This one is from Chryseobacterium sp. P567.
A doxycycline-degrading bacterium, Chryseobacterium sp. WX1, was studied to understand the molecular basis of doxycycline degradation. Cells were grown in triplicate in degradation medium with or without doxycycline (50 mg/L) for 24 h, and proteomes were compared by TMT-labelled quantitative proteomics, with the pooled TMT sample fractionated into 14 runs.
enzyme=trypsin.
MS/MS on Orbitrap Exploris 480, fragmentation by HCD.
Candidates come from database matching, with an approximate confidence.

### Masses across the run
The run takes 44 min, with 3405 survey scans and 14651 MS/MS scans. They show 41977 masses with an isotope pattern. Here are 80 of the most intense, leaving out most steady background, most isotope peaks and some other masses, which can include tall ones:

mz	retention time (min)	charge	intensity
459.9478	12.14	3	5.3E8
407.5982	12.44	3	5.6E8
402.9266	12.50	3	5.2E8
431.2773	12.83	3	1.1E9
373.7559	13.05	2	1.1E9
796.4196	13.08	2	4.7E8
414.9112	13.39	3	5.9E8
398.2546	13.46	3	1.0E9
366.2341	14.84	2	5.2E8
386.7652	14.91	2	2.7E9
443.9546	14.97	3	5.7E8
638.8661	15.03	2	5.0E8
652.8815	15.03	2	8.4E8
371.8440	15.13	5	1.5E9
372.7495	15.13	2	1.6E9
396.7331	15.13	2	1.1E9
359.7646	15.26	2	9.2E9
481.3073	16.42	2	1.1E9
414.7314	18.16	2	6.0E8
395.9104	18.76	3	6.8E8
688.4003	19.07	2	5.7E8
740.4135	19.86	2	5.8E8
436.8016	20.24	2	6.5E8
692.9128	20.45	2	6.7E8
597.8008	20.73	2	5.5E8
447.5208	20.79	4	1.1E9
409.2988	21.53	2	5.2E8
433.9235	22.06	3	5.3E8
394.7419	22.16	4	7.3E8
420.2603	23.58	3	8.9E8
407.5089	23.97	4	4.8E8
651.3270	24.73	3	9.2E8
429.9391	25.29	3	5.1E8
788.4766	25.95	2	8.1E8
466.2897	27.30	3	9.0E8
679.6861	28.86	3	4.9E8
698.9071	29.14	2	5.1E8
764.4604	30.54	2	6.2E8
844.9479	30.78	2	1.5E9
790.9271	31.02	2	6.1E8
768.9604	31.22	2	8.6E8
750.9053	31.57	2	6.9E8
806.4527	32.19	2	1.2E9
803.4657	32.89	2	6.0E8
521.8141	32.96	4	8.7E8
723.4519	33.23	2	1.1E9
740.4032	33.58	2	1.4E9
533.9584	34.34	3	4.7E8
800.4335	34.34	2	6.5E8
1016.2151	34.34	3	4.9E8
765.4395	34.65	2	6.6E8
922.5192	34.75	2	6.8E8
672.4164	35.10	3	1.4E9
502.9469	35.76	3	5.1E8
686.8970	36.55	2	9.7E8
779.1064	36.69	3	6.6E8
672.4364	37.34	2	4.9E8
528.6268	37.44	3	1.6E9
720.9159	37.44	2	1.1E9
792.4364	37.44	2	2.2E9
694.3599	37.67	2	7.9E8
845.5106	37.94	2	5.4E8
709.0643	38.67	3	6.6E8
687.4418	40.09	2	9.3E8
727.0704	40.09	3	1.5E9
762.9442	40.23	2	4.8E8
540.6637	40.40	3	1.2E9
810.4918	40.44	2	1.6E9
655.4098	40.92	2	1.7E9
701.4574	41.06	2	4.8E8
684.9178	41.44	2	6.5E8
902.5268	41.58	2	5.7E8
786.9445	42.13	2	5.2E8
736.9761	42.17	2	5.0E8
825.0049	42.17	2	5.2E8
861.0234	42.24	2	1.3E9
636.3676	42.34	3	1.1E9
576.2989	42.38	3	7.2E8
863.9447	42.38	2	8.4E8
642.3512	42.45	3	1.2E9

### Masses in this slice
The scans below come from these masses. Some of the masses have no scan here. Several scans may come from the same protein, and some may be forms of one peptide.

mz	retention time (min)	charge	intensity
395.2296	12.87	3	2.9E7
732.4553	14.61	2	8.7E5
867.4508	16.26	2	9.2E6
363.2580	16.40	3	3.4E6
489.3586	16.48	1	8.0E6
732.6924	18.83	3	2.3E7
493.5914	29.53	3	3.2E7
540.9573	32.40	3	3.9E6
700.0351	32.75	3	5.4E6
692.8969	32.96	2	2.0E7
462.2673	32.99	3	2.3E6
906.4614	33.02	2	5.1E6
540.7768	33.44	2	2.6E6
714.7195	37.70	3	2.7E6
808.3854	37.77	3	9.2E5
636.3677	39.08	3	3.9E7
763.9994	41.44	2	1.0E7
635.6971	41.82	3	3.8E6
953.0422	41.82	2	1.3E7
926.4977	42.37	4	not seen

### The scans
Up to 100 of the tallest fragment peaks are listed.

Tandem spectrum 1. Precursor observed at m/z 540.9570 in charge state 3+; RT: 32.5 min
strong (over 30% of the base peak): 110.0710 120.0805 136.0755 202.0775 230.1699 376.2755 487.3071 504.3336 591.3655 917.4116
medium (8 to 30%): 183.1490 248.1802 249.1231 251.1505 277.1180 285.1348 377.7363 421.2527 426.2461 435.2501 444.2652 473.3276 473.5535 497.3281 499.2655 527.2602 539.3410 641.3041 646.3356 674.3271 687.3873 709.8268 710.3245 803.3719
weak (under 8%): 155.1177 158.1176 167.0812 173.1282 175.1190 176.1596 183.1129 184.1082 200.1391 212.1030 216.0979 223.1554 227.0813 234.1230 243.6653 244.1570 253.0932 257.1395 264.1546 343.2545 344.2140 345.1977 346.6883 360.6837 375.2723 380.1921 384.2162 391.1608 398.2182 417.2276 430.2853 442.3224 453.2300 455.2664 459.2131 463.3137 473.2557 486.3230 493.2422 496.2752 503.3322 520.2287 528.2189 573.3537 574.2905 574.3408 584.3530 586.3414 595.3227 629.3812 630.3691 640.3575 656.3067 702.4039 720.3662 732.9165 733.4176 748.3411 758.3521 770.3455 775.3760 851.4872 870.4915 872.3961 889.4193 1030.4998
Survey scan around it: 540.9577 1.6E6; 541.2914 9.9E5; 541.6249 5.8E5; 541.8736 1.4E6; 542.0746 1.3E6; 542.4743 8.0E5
Fragment assignments: 376.28 [y1]; 120.08 [imm. F]; 110.07 [imm. H]; 504.33 [y2]; 591.37 [y3]; 230.17 [whole tag]; 487.31 [y2-NH3]; 917.41 [b7]; 527.26 [b4]; 249.12 [a2]; 803.37 [b6]; 277.12 [b2]; 251.15 [LH internal]; 499.27 [a4]; 674.33 [b5]; 285.13 [HF internal]; 646.34 [a5]; 889.42 [a7]; 380.19 [ELH internal]; 528.22 [HFEN internal]; 244.16 [y2-NH3++]; 223.16 [LH-CO internal]; 573.35 [y3-H2O]; 486.32 [y2-H2O]; 574.34 [y3-NH3]; 216.10 [SQ internal]; 257.14 [HF-CO internal]; 398.22 [LHF internal]; 391.16 [FEN internal]; 459.21 [b7++]; 1030.50 [b8]; 775.38 [a6]; 344.21 [y4-NH3++]
Proposed peptide: FELHFENLSQK(tmt) - 0.50; alternatively FEIHFENLSQK(tmt) - 0.50
Protein: Leucyl aminopeptidase family protein (EU348_07515, A0A411DL26, Chryseobacterium indologenes)

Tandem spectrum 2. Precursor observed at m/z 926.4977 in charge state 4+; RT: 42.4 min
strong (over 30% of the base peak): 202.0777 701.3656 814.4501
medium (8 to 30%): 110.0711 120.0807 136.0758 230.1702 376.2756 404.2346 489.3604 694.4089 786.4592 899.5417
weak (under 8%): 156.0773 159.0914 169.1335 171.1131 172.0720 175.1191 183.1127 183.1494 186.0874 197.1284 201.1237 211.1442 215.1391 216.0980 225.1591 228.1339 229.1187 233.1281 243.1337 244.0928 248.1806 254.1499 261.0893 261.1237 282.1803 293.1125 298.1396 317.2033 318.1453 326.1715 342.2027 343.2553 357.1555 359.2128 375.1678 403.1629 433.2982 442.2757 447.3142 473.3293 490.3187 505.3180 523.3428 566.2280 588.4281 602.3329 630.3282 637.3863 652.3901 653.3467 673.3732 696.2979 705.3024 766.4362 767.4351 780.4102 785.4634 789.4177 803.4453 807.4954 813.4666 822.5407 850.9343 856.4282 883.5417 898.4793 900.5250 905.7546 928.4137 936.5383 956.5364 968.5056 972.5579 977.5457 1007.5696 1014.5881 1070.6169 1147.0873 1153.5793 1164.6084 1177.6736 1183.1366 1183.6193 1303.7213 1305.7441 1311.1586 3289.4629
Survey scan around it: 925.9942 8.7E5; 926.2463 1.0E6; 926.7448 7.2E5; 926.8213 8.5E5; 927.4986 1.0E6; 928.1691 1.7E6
Fragment assignments: none
Proposed peptide: none found

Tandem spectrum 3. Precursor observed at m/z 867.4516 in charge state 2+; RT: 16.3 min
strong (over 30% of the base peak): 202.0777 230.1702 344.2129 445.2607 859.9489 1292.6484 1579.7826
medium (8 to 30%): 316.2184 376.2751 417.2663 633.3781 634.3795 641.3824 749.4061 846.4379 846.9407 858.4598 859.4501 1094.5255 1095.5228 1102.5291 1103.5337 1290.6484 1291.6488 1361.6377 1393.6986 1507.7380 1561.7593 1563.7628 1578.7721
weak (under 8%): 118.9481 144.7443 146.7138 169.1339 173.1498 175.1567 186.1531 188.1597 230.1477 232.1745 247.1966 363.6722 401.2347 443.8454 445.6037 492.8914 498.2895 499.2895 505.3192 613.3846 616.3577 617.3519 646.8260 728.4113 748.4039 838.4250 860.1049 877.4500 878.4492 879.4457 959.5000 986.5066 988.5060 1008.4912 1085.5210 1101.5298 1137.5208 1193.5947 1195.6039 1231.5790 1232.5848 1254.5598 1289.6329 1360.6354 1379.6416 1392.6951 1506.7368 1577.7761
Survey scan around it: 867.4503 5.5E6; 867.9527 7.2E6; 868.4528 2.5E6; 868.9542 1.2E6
Fragment assignments: 230.17 [whole tag]; 344.21 [b1]; 445.26 [b2]; 417.27 [a2]; 376.28 [y1]; 633.38 [y3]; 641.38 [b4]; 316.22 [a1]; 505.32 [y2]; 748.40 [y4]; 728.41 [b5]; 1289.63 [y9]; 616.36 [y3-NH3]; 1101.53 [b8]; 877.45 [y5]; 613.38 [a4]; 986.51 [b7]
Proposed peptide: (tmt)-NTPVSEEDQEK(tmt) - 0.99
Protein: HD domain-containing protein (EU348_14130, A0A411DPH6, Chryseobacterium indologenes)

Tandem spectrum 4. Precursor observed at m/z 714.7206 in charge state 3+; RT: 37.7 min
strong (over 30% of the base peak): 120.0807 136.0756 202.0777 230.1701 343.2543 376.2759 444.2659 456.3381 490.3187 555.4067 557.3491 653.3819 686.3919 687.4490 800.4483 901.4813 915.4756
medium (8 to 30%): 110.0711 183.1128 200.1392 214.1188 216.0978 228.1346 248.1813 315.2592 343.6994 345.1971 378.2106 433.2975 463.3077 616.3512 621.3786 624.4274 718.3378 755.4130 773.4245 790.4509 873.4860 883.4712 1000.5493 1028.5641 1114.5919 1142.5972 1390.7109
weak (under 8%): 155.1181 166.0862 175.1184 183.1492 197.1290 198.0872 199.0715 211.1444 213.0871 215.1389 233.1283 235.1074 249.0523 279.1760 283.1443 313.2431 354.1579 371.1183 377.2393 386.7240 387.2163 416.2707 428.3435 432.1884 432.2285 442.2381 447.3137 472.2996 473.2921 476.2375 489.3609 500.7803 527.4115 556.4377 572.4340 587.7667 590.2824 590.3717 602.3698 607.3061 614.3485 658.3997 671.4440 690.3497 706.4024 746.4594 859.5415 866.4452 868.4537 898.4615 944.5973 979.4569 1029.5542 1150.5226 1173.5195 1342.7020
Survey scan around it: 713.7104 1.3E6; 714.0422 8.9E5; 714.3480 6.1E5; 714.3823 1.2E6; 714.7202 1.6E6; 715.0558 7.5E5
Fragment assignments: 230.17 [whole tag]; 686.39 [b4]; 490.32 [y2]; 376.28 [y1]; 901.48 [b6]; 653.38 [y3]; 557.35 [b3]; 915.48 [y5]; 120.08 [imm. F]; 136.08 [imm. Y]; 800.45 [y4]; 444.27 [b2]; 773.42 [b5]; 1114.59 [b8]; 216.10 [SQ internal]; 883.47 [b6-H2O]; 200.14 [QV-CO internal]; 1000.55 [b7]; 755.41 [b5-H2O]; 873.49 [a6]; 345.20 [b1]; 228.13 [QV internal]; 214.12 [VN internal]; 1142.60 [y7]; 1028.56 [y6]; 473.29 [y2-NH3]; 198.09 [SQ-H2O internal]; 658.40 [a4]; 1342.70 [b10]; 416.27 [a2]
Proposed peptide: (tmt)-DVLESQVNIDFYNK(tmt) - 0.99
Protein: DNA mismatch repair protein (EU348_14055, A0A411DPJ5, Chryseobacterium indologenes)

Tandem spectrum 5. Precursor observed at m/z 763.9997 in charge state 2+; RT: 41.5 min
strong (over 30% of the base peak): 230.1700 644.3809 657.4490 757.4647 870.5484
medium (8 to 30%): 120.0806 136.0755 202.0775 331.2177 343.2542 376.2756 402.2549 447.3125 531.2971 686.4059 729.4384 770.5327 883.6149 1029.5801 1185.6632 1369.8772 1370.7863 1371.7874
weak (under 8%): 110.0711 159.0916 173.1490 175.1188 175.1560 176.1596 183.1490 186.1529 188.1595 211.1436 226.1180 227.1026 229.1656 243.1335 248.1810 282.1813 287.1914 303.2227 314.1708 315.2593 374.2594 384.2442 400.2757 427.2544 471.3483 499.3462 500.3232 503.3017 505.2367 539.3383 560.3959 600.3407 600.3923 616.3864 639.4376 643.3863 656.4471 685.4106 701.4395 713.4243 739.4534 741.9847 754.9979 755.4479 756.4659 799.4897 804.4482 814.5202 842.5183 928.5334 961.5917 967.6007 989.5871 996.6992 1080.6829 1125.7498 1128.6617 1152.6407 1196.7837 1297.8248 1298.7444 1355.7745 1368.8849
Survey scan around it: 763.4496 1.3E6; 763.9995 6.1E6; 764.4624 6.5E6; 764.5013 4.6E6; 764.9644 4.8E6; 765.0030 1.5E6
Fragment assignments: 657.45 [y4]; 757.46 [b5]; 230.17 [whole tag]; 870.55 [b6]; 644.38 [b4]; 531.30 [b3]; 376.28 [y1]; 770.53 [y5]; 447.31 [y2]; 331.22 [b1]; 883.61 [y6]; 402.25 [b2]; 755.00 [prec-H2O++]; 616.39 [a4]; 996.70 [y7]; 560.40 [y3]; 503.30 [a3]; 303.22 [a1]; 1125.75 [y8]; 1196.78 [y9]; 1080.68 [b8]; 374.26 [a2]; 211.14 [IP internal]; 314.17 [AEL internal]; 739.45 [b5-H2O]; 427.25 [AELL internal]; 639.44 [y4-H2O]; 183.15 [IP-CO internal]; 243.13 [EL internal]; 282.18 [PLA internal]; 967.60 [b7]; 384.24 [b2-H2O]
Proposed peptide: (tmt)-TAELLIPLAK(tmt) - 0.99
Protein: TolC family protein (EU348_18555, A0A411DRT3, Chryseobacterium indologenes)

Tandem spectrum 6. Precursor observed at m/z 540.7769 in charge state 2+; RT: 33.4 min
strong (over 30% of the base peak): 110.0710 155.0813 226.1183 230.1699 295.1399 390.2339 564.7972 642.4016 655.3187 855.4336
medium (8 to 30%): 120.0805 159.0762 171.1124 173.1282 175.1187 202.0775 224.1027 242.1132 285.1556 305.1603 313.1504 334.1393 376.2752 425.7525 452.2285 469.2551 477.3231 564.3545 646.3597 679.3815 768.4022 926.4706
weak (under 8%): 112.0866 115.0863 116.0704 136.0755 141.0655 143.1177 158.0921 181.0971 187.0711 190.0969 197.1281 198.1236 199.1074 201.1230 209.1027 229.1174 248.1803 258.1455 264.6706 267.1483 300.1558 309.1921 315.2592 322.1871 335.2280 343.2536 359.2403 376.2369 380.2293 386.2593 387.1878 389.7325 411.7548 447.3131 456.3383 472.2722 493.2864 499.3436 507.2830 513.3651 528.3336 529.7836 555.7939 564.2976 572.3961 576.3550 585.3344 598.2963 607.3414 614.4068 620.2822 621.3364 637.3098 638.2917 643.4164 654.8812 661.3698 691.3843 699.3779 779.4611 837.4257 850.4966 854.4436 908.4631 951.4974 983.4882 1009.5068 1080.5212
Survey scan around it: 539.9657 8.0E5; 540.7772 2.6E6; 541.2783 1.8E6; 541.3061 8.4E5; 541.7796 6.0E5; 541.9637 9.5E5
Fragment assignments: none
Proposed peptide: none found

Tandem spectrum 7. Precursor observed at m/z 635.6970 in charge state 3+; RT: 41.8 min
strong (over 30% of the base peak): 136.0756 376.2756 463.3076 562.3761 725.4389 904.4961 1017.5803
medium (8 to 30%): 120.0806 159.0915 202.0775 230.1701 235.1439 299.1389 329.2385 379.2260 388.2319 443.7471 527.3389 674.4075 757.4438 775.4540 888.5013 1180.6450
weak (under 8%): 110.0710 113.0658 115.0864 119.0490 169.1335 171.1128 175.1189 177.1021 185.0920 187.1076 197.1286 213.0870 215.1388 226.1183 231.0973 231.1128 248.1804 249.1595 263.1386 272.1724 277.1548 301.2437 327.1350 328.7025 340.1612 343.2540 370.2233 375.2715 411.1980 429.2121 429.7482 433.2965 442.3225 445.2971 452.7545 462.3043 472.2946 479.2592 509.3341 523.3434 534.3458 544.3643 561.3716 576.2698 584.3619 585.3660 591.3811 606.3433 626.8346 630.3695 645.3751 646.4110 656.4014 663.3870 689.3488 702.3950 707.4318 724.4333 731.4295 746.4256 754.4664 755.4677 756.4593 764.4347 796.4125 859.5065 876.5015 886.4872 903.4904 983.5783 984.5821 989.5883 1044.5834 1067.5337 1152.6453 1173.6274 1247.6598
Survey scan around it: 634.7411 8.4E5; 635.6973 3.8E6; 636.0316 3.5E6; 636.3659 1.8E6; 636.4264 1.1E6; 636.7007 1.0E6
Fragment assignments: 136.08 [imm. Y]; 463.31 [y2]; 904.50 [b6]; 562.38 [y3]; 725.44 [y4]; 376.28 [y1]; 1017.58 [b7]; 230.17 [whole tag]; 120.08 [imm. F]; 674.41 [b4]; 329.24 [b1]; 888.50 [y5]; 757.44 [b5-H2O]; 527.34 [b3]; 775.45 [b5]; 1180.65 [b8]; 235.14 [YV-CO internal]; 299.14 [YY-CO internal]; 876.50 [a6]; 213.09 [TE-H2O internal]; 231.10 [TE internal]; 989.59 [a7]; 301.24 [a1]; 689.35 [PTFTEL internal]; 327.14 [YY internal]; 983.58 [y6-H2O]; 576.27 [PTFTE internal]; 886.49 [b6-H2O]; 707.43 [y4-H2O]; 249.16 [LY-CO internal]; 277.15 [LY internal]; 646.41 [a4]; 263.14 [YV internal]; 656.40 [b4-H2O]; 187.11 [VS internal]; 544.36 [y3-H2O]; 445.30 [y2-H2O]; 1152.65 [a8]
Proposed peptide: (tmt)-VPTFTELYYVSK(tmt) - 0.99
Protein: TonB-dependent receptor (EU348_21910, A0A411DTE8, Chryseobacterium indologenes)

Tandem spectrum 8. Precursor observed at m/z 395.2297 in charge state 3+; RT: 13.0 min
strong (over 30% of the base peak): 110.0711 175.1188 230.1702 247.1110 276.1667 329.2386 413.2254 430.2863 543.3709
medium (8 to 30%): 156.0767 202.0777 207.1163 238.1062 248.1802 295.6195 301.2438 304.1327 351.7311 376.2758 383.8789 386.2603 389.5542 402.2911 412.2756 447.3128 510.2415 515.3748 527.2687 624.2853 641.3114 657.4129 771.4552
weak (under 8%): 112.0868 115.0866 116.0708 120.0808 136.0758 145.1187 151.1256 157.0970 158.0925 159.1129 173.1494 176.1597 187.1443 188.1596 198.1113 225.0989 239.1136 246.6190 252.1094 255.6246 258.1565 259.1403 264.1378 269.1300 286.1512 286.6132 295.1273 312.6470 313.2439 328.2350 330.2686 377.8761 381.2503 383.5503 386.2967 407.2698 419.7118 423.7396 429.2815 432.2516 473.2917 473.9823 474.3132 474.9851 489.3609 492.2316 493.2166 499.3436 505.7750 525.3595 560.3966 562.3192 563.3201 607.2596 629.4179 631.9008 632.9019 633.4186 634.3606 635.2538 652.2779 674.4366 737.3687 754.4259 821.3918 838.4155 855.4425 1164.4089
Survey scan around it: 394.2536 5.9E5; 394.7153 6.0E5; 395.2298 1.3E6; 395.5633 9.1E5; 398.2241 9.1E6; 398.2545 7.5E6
Fragment assignments: 430.29 [b2]; 110.07 [imm. H]; 329.24 [b1]; 230.17 [whole tag]; 276.17 [y2]; 175.12 [y1]; 543.37 [b3]; 413.23 [y3]; 389.55 [prec-NH3+++]; 657.41 [b4]; 641.31 [y5]; 527.27 [y4]; 624.29 [y5-NH3]; 207.12 [y3++]; 301.24 [a1]; 412.28 [b2-H2O]; 510.24 [y4-NH3]; 402.29 [a2]; 771.46 [b5]; 515.37 [a3]; 198.11 [y3-H2O++]; 255.62 [y4-NH3++]; 264.14 [y4++]; 112.09 [imm. R-NH3]; 252.11 [NH internal]; 754.43 [b5-NH3]; 258.16 [y2-H2O]; 629.42 [a4]; 312.65 [y5-NH3++]; 525.36 [b3-H2O]; 838.42 [y7-NH3]; 158.09 [y1-NH3]; 259.14 [y2-NH3]; 239.11 [HT internal]; 855.44 [y7]; 419.71 [y7-NH3++]; 737.37 [y6-NH3]
Proposed peptide: (tmt)-VTLNNHTR - 0.99
Protein: HD domain-containing protein (EU348_14130, A0A411DPH6, Chryseobacterium indologenes)

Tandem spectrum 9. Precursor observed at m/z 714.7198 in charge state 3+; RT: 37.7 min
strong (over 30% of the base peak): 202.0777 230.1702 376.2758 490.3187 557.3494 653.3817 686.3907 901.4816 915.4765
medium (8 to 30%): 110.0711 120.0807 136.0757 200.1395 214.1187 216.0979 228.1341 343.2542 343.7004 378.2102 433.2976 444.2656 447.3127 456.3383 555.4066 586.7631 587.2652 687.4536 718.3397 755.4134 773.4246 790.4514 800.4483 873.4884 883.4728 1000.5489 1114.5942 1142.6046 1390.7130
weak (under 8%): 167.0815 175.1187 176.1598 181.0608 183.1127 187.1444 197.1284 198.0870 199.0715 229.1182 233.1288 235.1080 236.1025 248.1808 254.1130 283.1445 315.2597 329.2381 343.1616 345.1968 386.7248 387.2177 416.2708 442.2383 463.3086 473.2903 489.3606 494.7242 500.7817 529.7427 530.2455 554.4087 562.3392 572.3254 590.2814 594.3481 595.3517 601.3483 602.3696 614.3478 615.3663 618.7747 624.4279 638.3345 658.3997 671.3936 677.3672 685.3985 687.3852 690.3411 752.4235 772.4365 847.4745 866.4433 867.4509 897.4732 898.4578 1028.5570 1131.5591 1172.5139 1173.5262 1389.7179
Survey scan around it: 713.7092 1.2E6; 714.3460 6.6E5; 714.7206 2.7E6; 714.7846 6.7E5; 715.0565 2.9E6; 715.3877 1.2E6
Same precursor as scan 4 and at about the same time. Shared peaks include that scan's b8, y1, y2, y3, y4, y5, y6 and y7.
Fragment assignments: 230.17 [whole tag]; 686.39 [b4]; 901.48 [b6]; 376.28 [y1]; 490.32 [y2]; 915.48 [y5]; 653.38 [y3]; 557.35 [b3]; 800.45 [y4]; 120.08 [imm. F]; 444.27 [b2]; 136.08 [imm. Y]; 773.42 [b5]; 1000.55 [b7]; 1114.59 [b8]; 883.47 [b6-H2O]; 216.10 [SQ internal]; 200.14 [QV-CO internal]; 755.41 [b5-H2O]; 873.49 [a6]; 1142.60 [y7]; 228.13 [QV internal]; 214.12 [VN internal]; 1028.56 [y6]; 345.20 [b1]; 473.29 [y2-NH3]; 343.16 [NID internal]; 897.47 [y5-H2O]; 229.12 [ID internal]; 198.09 [SQ-H2O internal]; 898.46 [y5-NH3]; 416.27 [a2]; 658.40 [a4]
Proposed peptide: (tmt)-DVLESQVNIDFYNK(tmt) - 0.99
Protein: DNA mismatch repair protein (EU348_14055, A0A411DPJ5, Chryseobacterium indologenes)

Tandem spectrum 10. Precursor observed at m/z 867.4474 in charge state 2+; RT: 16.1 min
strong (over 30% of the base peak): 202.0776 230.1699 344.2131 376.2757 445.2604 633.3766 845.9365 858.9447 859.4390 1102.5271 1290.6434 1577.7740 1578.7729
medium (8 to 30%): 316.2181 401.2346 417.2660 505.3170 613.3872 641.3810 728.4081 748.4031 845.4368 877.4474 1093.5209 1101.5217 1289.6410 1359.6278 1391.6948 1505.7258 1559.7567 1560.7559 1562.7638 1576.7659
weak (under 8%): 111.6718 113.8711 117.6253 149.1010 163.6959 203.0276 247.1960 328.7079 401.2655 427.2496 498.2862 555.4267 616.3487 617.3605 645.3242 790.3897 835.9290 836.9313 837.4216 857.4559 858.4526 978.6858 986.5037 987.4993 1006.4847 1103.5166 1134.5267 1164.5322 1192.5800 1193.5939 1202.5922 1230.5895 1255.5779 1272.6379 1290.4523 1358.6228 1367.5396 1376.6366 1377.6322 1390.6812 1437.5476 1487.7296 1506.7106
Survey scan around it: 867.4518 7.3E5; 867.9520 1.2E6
Same precursor as scan 3 and at about the same time. The peaks in common include that scan's b7, b8, y1, y2, y3, y4, y5 and y9.
Fragment assignments: 230.17 [whole tag]; 859.44 [y5-H2O]; 445.26 [b2]; 344.21 [b1]; 858.94 [prec-NH3++]; 633.38 [y3]; 376.28 [y1]; 417.27 [a2]; 1093.52 [y7]; 1289.64 [y9]; 1101.52 [b8]; 505.32 [y2]; 641.38 [b4]; 748.40 [y4]; 877.45 [y5]; 316.22 [a1]; 728.41 [b5]; 613.39 [a4]; 858.45 [prec-H2O++]; 987.50 [b7 13C]; 616.35 [y3-NH3]; 986.50 [b7]; 1006.48 [y6]; 857.46 [b6]; 1358.62 [b10]; 1390.68 [y10]; 1192.58 [y8]; 645.32 [y9++]; 427.25 [b2-H2O]
Proposed peptide: (tmt)-NTPVSEEDQEK(tmt) - 0.99
Protein: HD domain-containing protein (EU348_14130, A0A411DPH6, Chryseobacterium indologenes)

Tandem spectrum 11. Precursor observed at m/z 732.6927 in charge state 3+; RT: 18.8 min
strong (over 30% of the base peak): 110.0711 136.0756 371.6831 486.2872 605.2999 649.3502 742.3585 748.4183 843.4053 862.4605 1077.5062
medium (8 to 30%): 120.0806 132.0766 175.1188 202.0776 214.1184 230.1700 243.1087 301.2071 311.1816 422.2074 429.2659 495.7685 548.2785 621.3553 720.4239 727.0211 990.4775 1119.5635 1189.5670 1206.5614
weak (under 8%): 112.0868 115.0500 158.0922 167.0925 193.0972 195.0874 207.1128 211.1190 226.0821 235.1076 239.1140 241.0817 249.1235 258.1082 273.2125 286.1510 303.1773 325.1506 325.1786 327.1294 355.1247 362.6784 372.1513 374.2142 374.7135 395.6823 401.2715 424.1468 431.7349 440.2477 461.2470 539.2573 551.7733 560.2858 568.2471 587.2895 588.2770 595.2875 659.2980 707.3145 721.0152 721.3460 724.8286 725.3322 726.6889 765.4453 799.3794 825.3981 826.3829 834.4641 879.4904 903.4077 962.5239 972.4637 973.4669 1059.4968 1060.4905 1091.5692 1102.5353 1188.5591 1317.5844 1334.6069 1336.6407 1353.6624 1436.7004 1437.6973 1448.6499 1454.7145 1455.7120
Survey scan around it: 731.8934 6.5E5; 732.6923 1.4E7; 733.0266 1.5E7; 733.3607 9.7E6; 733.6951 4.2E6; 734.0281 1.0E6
Fragment assignments: 649.35 [b4]; 605.30 [y6]; 748.42 [b5]; 742.36 [y7]; 110.07 [imm. H]; 486.29 [b3]; 862.46 [b6]; 843.41 [y8]; 1077.51 [y10]; 371.68 [y7++]; 136.08 [imm. Y]; 120.08 [imm. F]; 621.36 [a4]; 990.48 [y9]; 175.12 [y1]; 429.27 [b2]; 548.28 [y5]; 243.11 [NQ internal]; 1119.56 [b8]; 230.17 [whole tag]; 727.02 [prec-NH3+++]; 301.21 [b1]; 720.42 [a5]; 422.21 [y8++]; 214.12 [VN internal]; 1189.57 [b9-NH3]; 195.09 [HG internal]; 461.25 [y4]; 725.33 [y7-NH3]; 239.11 [TH internal]; 539.26 [y10++]; 1448.65 [y13]; 207.11 [SF-CO internal]; 258.11 [QE internal]; 825.40 [y8-H2O]; 1334.61 [y12]; 273.21 [a1]; 286.15 [y2-NH3]; 372.15 [NQE internal]; 374.21 [y3]; 1455.71 [b11 13C]; 1059.50 [y10-H2O]; 303.18 [y2]; 1454.71 [b11]; 1353.66 [b10]; 1437.70 [b11-H2O 13C]; 587.29 [y6-H2O]; 167.09 [HG-CO internal]; 1317.58 [y12-NH3]; 158.09 [y1-NH3]; 659.30 [y12-NH3++]; 726.69 [prec-H2O+++]; 826.38 [y8-NH3]; 834.46 [a6]; 1336.64 [b10-NH3]; 235.11 [SF internal]; 362.68 [y7-H2O++]; 1091.57 [a8]; 588.28 [y6-NH3]; 973.47 [y9-H2O 13C]; 401.27 [a2]; 724.83 [y13++]; 211.12 [TH-CO internal]; 1436.70 [b11-H2O]; 112.09 [imm. R-NH3]; 1102.54 [b8-NH3]; 972.46 [y9-H2O]; 249.12 [FT internal]
Proposed peptide: (tmt)-AQGYVNQESFTHGSSAQR - 0.99
Protein: Metalloprotease (EU348_18280, A0A411DRP8, Chryseobacterium indologenes)

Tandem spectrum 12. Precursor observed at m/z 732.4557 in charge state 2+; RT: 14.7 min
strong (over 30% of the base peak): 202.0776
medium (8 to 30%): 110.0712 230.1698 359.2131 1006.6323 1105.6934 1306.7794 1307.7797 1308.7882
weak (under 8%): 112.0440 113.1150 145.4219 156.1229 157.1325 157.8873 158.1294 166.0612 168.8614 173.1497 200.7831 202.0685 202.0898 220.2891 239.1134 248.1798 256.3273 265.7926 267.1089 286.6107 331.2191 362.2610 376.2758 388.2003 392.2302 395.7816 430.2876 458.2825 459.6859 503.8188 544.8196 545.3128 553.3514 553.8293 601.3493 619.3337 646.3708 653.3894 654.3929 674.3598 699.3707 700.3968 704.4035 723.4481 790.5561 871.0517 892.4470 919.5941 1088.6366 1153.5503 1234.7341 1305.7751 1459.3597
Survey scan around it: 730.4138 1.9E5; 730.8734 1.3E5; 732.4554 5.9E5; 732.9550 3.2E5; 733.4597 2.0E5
Fragment assignments: 230.17 [whole tag]; 359.21 [b1]; 1006.63 [y5]; 1105.69 [y6]; 723.45 [prec-H2O++]; 553.35 [y6++]; 790.56 [y3]; 458.28 [b2]; 376.28 [y1]; 674.36 [b4]; 503.82 [y5++]; 919.59 [y4]; 430.29 [a2]; 331.22 [a1]; 545.31 [b3]; 1088.64 [b6]; 544.82 [b6++]
Proposed peptide: (tmt)-EVSEGK(tmt)K(tmt) - 0.95
Protein: HD domain-containing protein (EU348_14130, A0A411DPH6, Chryseobacterium indologenes)

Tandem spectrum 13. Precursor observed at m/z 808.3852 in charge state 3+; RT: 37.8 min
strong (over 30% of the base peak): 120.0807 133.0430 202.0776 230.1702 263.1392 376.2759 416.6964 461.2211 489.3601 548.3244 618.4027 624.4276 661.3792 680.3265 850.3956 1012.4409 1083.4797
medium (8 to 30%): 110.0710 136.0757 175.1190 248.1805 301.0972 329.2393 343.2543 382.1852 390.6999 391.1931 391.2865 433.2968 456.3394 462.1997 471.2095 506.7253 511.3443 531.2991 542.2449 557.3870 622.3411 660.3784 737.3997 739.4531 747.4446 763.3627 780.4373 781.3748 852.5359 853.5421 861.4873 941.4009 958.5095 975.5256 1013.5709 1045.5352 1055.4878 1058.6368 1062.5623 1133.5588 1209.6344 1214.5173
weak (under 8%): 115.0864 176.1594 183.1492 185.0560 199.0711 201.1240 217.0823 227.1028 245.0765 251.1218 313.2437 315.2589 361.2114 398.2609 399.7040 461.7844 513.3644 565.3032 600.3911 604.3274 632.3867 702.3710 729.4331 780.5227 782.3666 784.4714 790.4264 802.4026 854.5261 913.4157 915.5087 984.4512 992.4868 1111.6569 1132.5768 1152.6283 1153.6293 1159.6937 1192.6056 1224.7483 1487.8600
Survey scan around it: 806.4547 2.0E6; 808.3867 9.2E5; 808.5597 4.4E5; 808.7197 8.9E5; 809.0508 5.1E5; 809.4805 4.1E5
Fragment assignments: 376.28 [y1]; 230.17 [whole tag]; 1083.48 [b8]; 120.08 [imm. F]; 489.36 [y2]; 618.40 [y3]; 680.33 [b4]; 1012.44 [b7]; 133.04 [imm. C(cam)]; 941.40 [b6]; 1214.52 [b9]; 1062.56 [y7]; 747.44 [y4]; 781.37 [b5]; 861.49 [y5]; 1045.54 [y7-NH3]; 1209.63 [y8]; 975.53 [y6]; 958.51 [y6-NH3]; 1055.49 [a8]; 763.36 [b5-H2O]; 1192.61 [y8-NH3]; 729.43 [y4-H2O]; 984.45 [a7]; 913.42 [a6]; 600.39 [y3-H2O]; 565.30 [b3]; 361.21 [b1]
Proposed peptide: (tmt)-MFGDTC(cam)AAMFSNNEELK(tmt) - 0.99
Protein: Leucyl aminopeptidase family protein (EU348_07515, A0A411DL26, Chryseobacterium indologenes)

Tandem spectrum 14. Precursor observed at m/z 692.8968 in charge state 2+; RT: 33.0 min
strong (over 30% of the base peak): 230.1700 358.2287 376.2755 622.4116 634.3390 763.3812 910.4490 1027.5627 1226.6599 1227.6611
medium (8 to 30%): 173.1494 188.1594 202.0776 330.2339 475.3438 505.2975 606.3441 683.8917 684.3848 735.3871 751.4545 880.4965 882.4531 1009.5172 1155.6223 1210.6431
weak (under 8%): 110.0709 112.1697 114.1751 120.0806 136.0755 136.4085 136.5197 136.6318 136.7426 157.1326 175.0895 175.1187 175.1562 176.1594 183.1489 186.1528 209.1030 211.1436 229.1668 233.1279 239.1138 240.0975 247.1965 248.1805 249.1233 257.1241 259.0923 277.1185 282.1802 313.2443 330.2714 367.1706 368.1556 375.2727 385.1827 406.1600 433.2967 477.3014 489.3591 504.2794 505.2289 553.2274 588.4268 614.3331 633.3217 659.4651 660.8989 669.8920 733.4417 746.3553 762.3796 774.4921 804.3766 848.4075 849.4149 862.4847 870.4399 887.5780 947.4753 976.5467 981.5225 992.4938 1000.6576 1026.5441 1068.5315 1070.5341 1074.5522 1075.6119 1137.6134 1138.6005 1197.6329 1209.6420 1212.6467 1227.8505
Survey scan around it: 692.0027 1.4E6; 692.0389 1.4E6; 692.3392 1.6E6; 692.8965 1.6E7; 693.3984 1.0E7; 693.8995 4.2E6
Fragment assignments: 230.17 [whole tag]; 376.28 [y1]; 358.23 [b1]; 1027.56 [y6]; 763.38 [b4]; 910.45 [b5]; 622.41 [y3]; 634.34 [b3]; 1009.52 [b6]; 330.23 [a1]; 751.45 [y4]; 475.34 [y2]; 880.50 [y5]; 505.30 [b2]; 684.38 [prec-NH3++]; 735.39 [a4]; 882.45 [a5]; 683.89 [prec-H2O++]; 606.34 [a3]; 477.30 [a2]; 120.08 [imm. F]; 981.52 [a6]; 406.16 [FEE internal]; 862.48 [y5-H2O]; 277.12 [FE internal]; 733.44 [y4-H2O]; 553.23 [FEEF internal]; 259.09 [EE internal]; 992.49 [b6-NH3]; 249.12 [FE-CO internal]; 746.36 [b4-NH3]; 505.23 [EEFV internal]
Proposed peptide: (tmt)-QFEEFVK(tmt) - 0.99
Protein: Leucyl aminopeptidase family protein (EU348_07515, A0A411DL26, Chryseobacterium indologenes)

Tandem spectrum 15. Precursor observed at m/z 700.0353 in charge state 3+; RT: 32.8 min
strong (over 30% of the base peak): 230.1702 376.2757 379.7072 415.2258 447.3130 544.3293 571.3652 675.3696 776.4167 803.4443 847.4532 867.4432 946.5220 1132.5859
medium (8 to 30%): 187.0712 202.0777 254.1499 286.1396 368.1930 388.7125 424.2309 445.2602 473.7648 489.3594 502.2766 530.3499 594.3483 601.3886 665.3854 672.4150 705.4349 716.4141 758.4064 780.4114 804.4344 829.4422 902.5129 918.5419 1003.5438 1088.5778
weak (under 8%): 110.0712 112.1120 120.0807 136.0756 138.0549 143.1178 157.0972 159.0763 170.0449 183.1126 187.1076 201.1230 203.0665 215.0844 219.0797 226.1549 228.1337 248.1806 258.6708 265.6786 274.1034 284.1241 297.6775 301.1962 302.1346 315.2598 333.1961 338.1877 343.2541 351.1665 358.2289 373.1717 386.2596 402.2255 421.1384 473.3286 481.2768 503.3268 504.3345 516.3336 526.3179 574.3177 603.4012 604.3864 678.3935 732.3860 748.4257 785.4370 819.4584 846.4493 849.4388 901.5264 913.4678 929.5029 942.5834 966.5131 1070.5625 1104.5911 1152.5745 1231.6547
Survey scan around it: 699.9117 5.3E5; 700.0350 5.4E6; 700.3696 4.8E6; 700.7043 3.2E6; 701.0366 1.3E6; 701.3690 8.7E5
Fragment assignments: 847.45 [b6]; 376.28 [y1]; 447.31 [y2]; 803.44 [y6-CH4SO]; 776.42 [b5]; 1132.59 [b9]; 946.52 [b7]; 675.37 [b4]; 867.44 [y6]; 544.33 [b3]; 230.17 [whole tag]; 530.35 [y3-CH4SO]; 758.41 [b5-H2O]; 594.35 [y3]; 601.39 [y4-CH4SO]; 1003.54 [b8]; 716.41 [y5-CH4SO]; 187.07 [GE internal]; 665.39 [y4]; 780.41 [y5]; 829.44 [b6-H2O]; 286.14 [VGE internal]; 1088.58 [y9-CH4SO]; 902.51 [y7-CH4SO]; 445.26 [b2]; 358.23 [b1]; 819.46 [a6]; 297.68 [y3++]; 274.10 [SDA internal]; 966.51 [y7]; 265.68 [y3-CH4SO++]; 1104.59 [a9]; 1152.57 [y9]; 157.10 [VG internal]; 219.08 [AM(ox) internal]; 516.33 [a3]; 187.11 [SV internal]; 159.08 [GE-CO internal]; 203.07 [SD internal]; 849.44 [y6-H2O]; 333.20 [y4++]; 228.13 [AVG internal]; 373.17 [GEVS internal]; 421.14 [SDAM(ox) internal]; 301.20 [y4-CH4SO++]; 302.13 [VSD internal]; 1231.65 [b10]; 526.32 [b3-H2O]; 284.12 [VSD-H2O internal]; 748.43 [a5]; 929.50 [b7-NH3]
Proposed peptide: (tmt)-QSVMTAVGEVSDAM(ox)AK(tmt) - 0.99
Protein: TolC family protein (EU348_18555, A0A411DRT3, Chryseobacterium indologenes)

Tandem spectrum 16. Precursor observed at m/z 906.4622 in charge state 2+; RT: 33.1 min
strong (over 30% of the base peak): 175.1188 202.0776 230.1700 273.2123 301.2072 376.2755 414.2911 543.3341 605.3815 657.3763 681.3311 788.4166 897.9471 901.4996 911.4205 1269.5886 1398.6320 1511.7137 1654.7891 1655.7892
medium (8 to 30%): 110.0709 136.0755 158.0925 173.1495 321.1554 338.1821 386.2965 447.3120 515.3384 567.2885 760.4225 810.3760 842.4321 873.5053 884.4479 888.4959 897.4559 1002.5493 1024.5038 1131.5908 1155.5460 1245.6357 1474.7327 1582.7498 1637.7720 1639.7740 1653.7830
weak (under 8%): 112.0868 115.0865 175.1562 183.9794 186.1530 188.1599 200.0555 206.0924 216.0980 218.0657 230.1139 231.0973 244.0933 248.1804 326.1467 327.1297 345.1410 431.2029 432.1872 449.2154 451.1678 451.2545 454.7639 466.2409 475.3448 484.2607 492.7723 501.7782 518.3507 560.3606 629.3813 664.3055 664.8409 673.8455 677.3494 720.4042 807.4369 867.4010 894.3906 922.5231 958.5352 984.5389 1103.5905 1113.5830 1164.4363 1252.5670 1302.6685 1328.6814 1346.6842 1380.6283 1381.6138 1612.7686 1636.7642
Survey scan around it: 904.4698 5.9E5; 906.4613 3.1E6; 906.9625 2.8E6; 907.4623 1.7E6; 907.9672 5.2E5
Fragment assignments: 230.17 [whole tag]; 301.21 [b1]; 788.42 [b5]; 901.50 [b6]; 657.38 [b4]; 414.29 [b2]; 1269.59 [y10]; 543.33 [b3]; 175.12 [y1]; 1511.71 [y12]; 897.95 [prec-NH3++]; 273.21 [a1]; 1398.63 [y11]; 911.42 [y7]; 681.33 [y5]; 1024.50 [y8]; 897.46 [prec-H2O++]; 1131.59 [b8]; 1002.55 [b7]; 1155.55 [y9]; 321.16 [y2-NH3]; 386.30 [a2]; 760.42 [a5]; 1245.64 [b9]; 515.34 [a3]; 810.38 [y6]; 136.08 [imm. Y]; 338.18 [y2]; 158.09 [y1-NH3]; 567.29 [y4]; 873.51 [a6]; 1474.73 [b11]; 664.31 [y5-NH3]; 466.24 [y3]; 216.10 [NT internal]; 984.54 [b7-H2O]; 1346.68 [b10]; 1252.57 [y10-NH3]; 327.13 [TEN-H2O internal]; 629.38 [a4]; 230.11 [TQ internal]; 1103.59 [a8]; 449.22 [y3-NH3]; 1381.61 [y11-NH3]; 1113.58 [b8-H2O]; 112.09 [imm. R-NH3]; 345.14 [TEN internal]; 231.10 [TE internal]; 1380.63 [y11-H2O]; 894.39 [y7-NH3]; 1328.68 [b10-H2O]; 244.09 [EN internal]
Proposed peptide: (tmt)-ALENMITENTQYR - 0.99
Protein: Response regulator transcription factor (EU348_18610, A0A411DRS5, Chryseobacterium indologenes)

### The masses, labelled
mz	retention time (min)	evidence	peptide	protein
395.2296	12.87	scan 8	(tmt)-VTLNNHTR	HD domain-containing protein (A0A411DPH6)
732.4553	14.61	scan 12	(tmt)-EVSEGK(tmt)K(tmt)	HD domain-containing protein (A0A411DPH6)
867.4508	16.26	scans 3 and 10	(tmt)-NTPVSEEDQEK(tmt)	HD domain-containing protein (A0A411DPH6)
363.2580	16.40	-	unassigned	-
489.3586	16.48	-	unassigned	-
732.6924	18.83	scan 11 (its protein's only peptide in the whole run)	(tmt)-AQGYVNQESFTHGSSAQR	Metalloprotease (A0A411DRP8) (rests on one peptide)
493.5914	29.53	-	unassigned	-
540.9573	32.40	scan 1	FELHFENLSQK(tmt) (I or L uncertain)	Leucyl aminopeptidase family protein (A0A411DL26)
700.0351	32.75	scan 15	(tmt)-QSVMTAVGEVSDAM(ox)AK(tmt)	TolC family protein (A0A411DRT3)
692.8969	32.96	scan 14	(tmt)-QFEEFVK(tmt)	Leucyl aminopeptidase family protein (A0A411DL26)
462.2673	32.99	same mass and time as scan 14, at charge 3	(tmt)-QFEEFVK(tmt)	Leucyl aminopeptidase family protein (A0A411DL26)
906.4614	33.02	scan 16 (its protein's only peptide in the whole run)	(tmt)-ALENMITENTQYR	Response regulator transcription factor (A0A411DRS5) (rests on one peptide)
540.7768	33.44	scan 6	unassigned	-
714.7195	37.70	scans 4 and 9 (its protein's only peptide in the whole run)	(tmt)-DVLESQVNIDFYNK(tmt)	DNA mismatch repair protein (A0A411DPJ5) (rests on one peptide)
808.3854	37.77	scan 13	(tmt)-MFGDTC(cam)AAMFSNNEELK(tmt)	Leucyl aminopeptidase family protein (A0A411DL26)
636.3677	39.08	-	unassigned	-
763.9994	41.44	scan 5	(tmt)-TAELLIPLAK(tmt)	TolC family protein (A0A411DRT3)
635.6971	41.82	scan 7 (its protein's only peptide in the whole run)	(tmt)-VPTFTELYYVSK(tmt)	TonB-dependent receptor (A0A411DTE8) (rests on one peptide)
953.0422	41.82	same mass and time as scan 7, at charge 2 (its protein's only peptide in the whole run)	(tmt)-VPTFTELYYVSK(tmt)	TonB-dependent receptor (A0A411DTE8) (rests on one peptide)
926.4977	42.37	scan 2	unassigned	-

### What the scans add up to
- Scans 1, 13 and 14: 3 peptides of Leucyl aminopeptidase family protein (EU348_07515, A0A411DL26, Chryseobacterium indologenes). These scans cover residues 101-107, 129-139 and 356-372 of its 471 residues.
- Scans 3, 8, 10 and 12: 3 peptides of HD domain-containing protein (EU348_14130, A0A411DPH6, Chryseobacterium indologenes). These scans cover residues 44-54, 206-212 and 227-234 of its 391 residues.
- Scans 5 and 15: 2 peptides of TolC family protein (EU348_18555, A0A411DRT3, Chryseobacterium indologenes). These scans cover residues 234-243 and 380-395 of its 471 residues.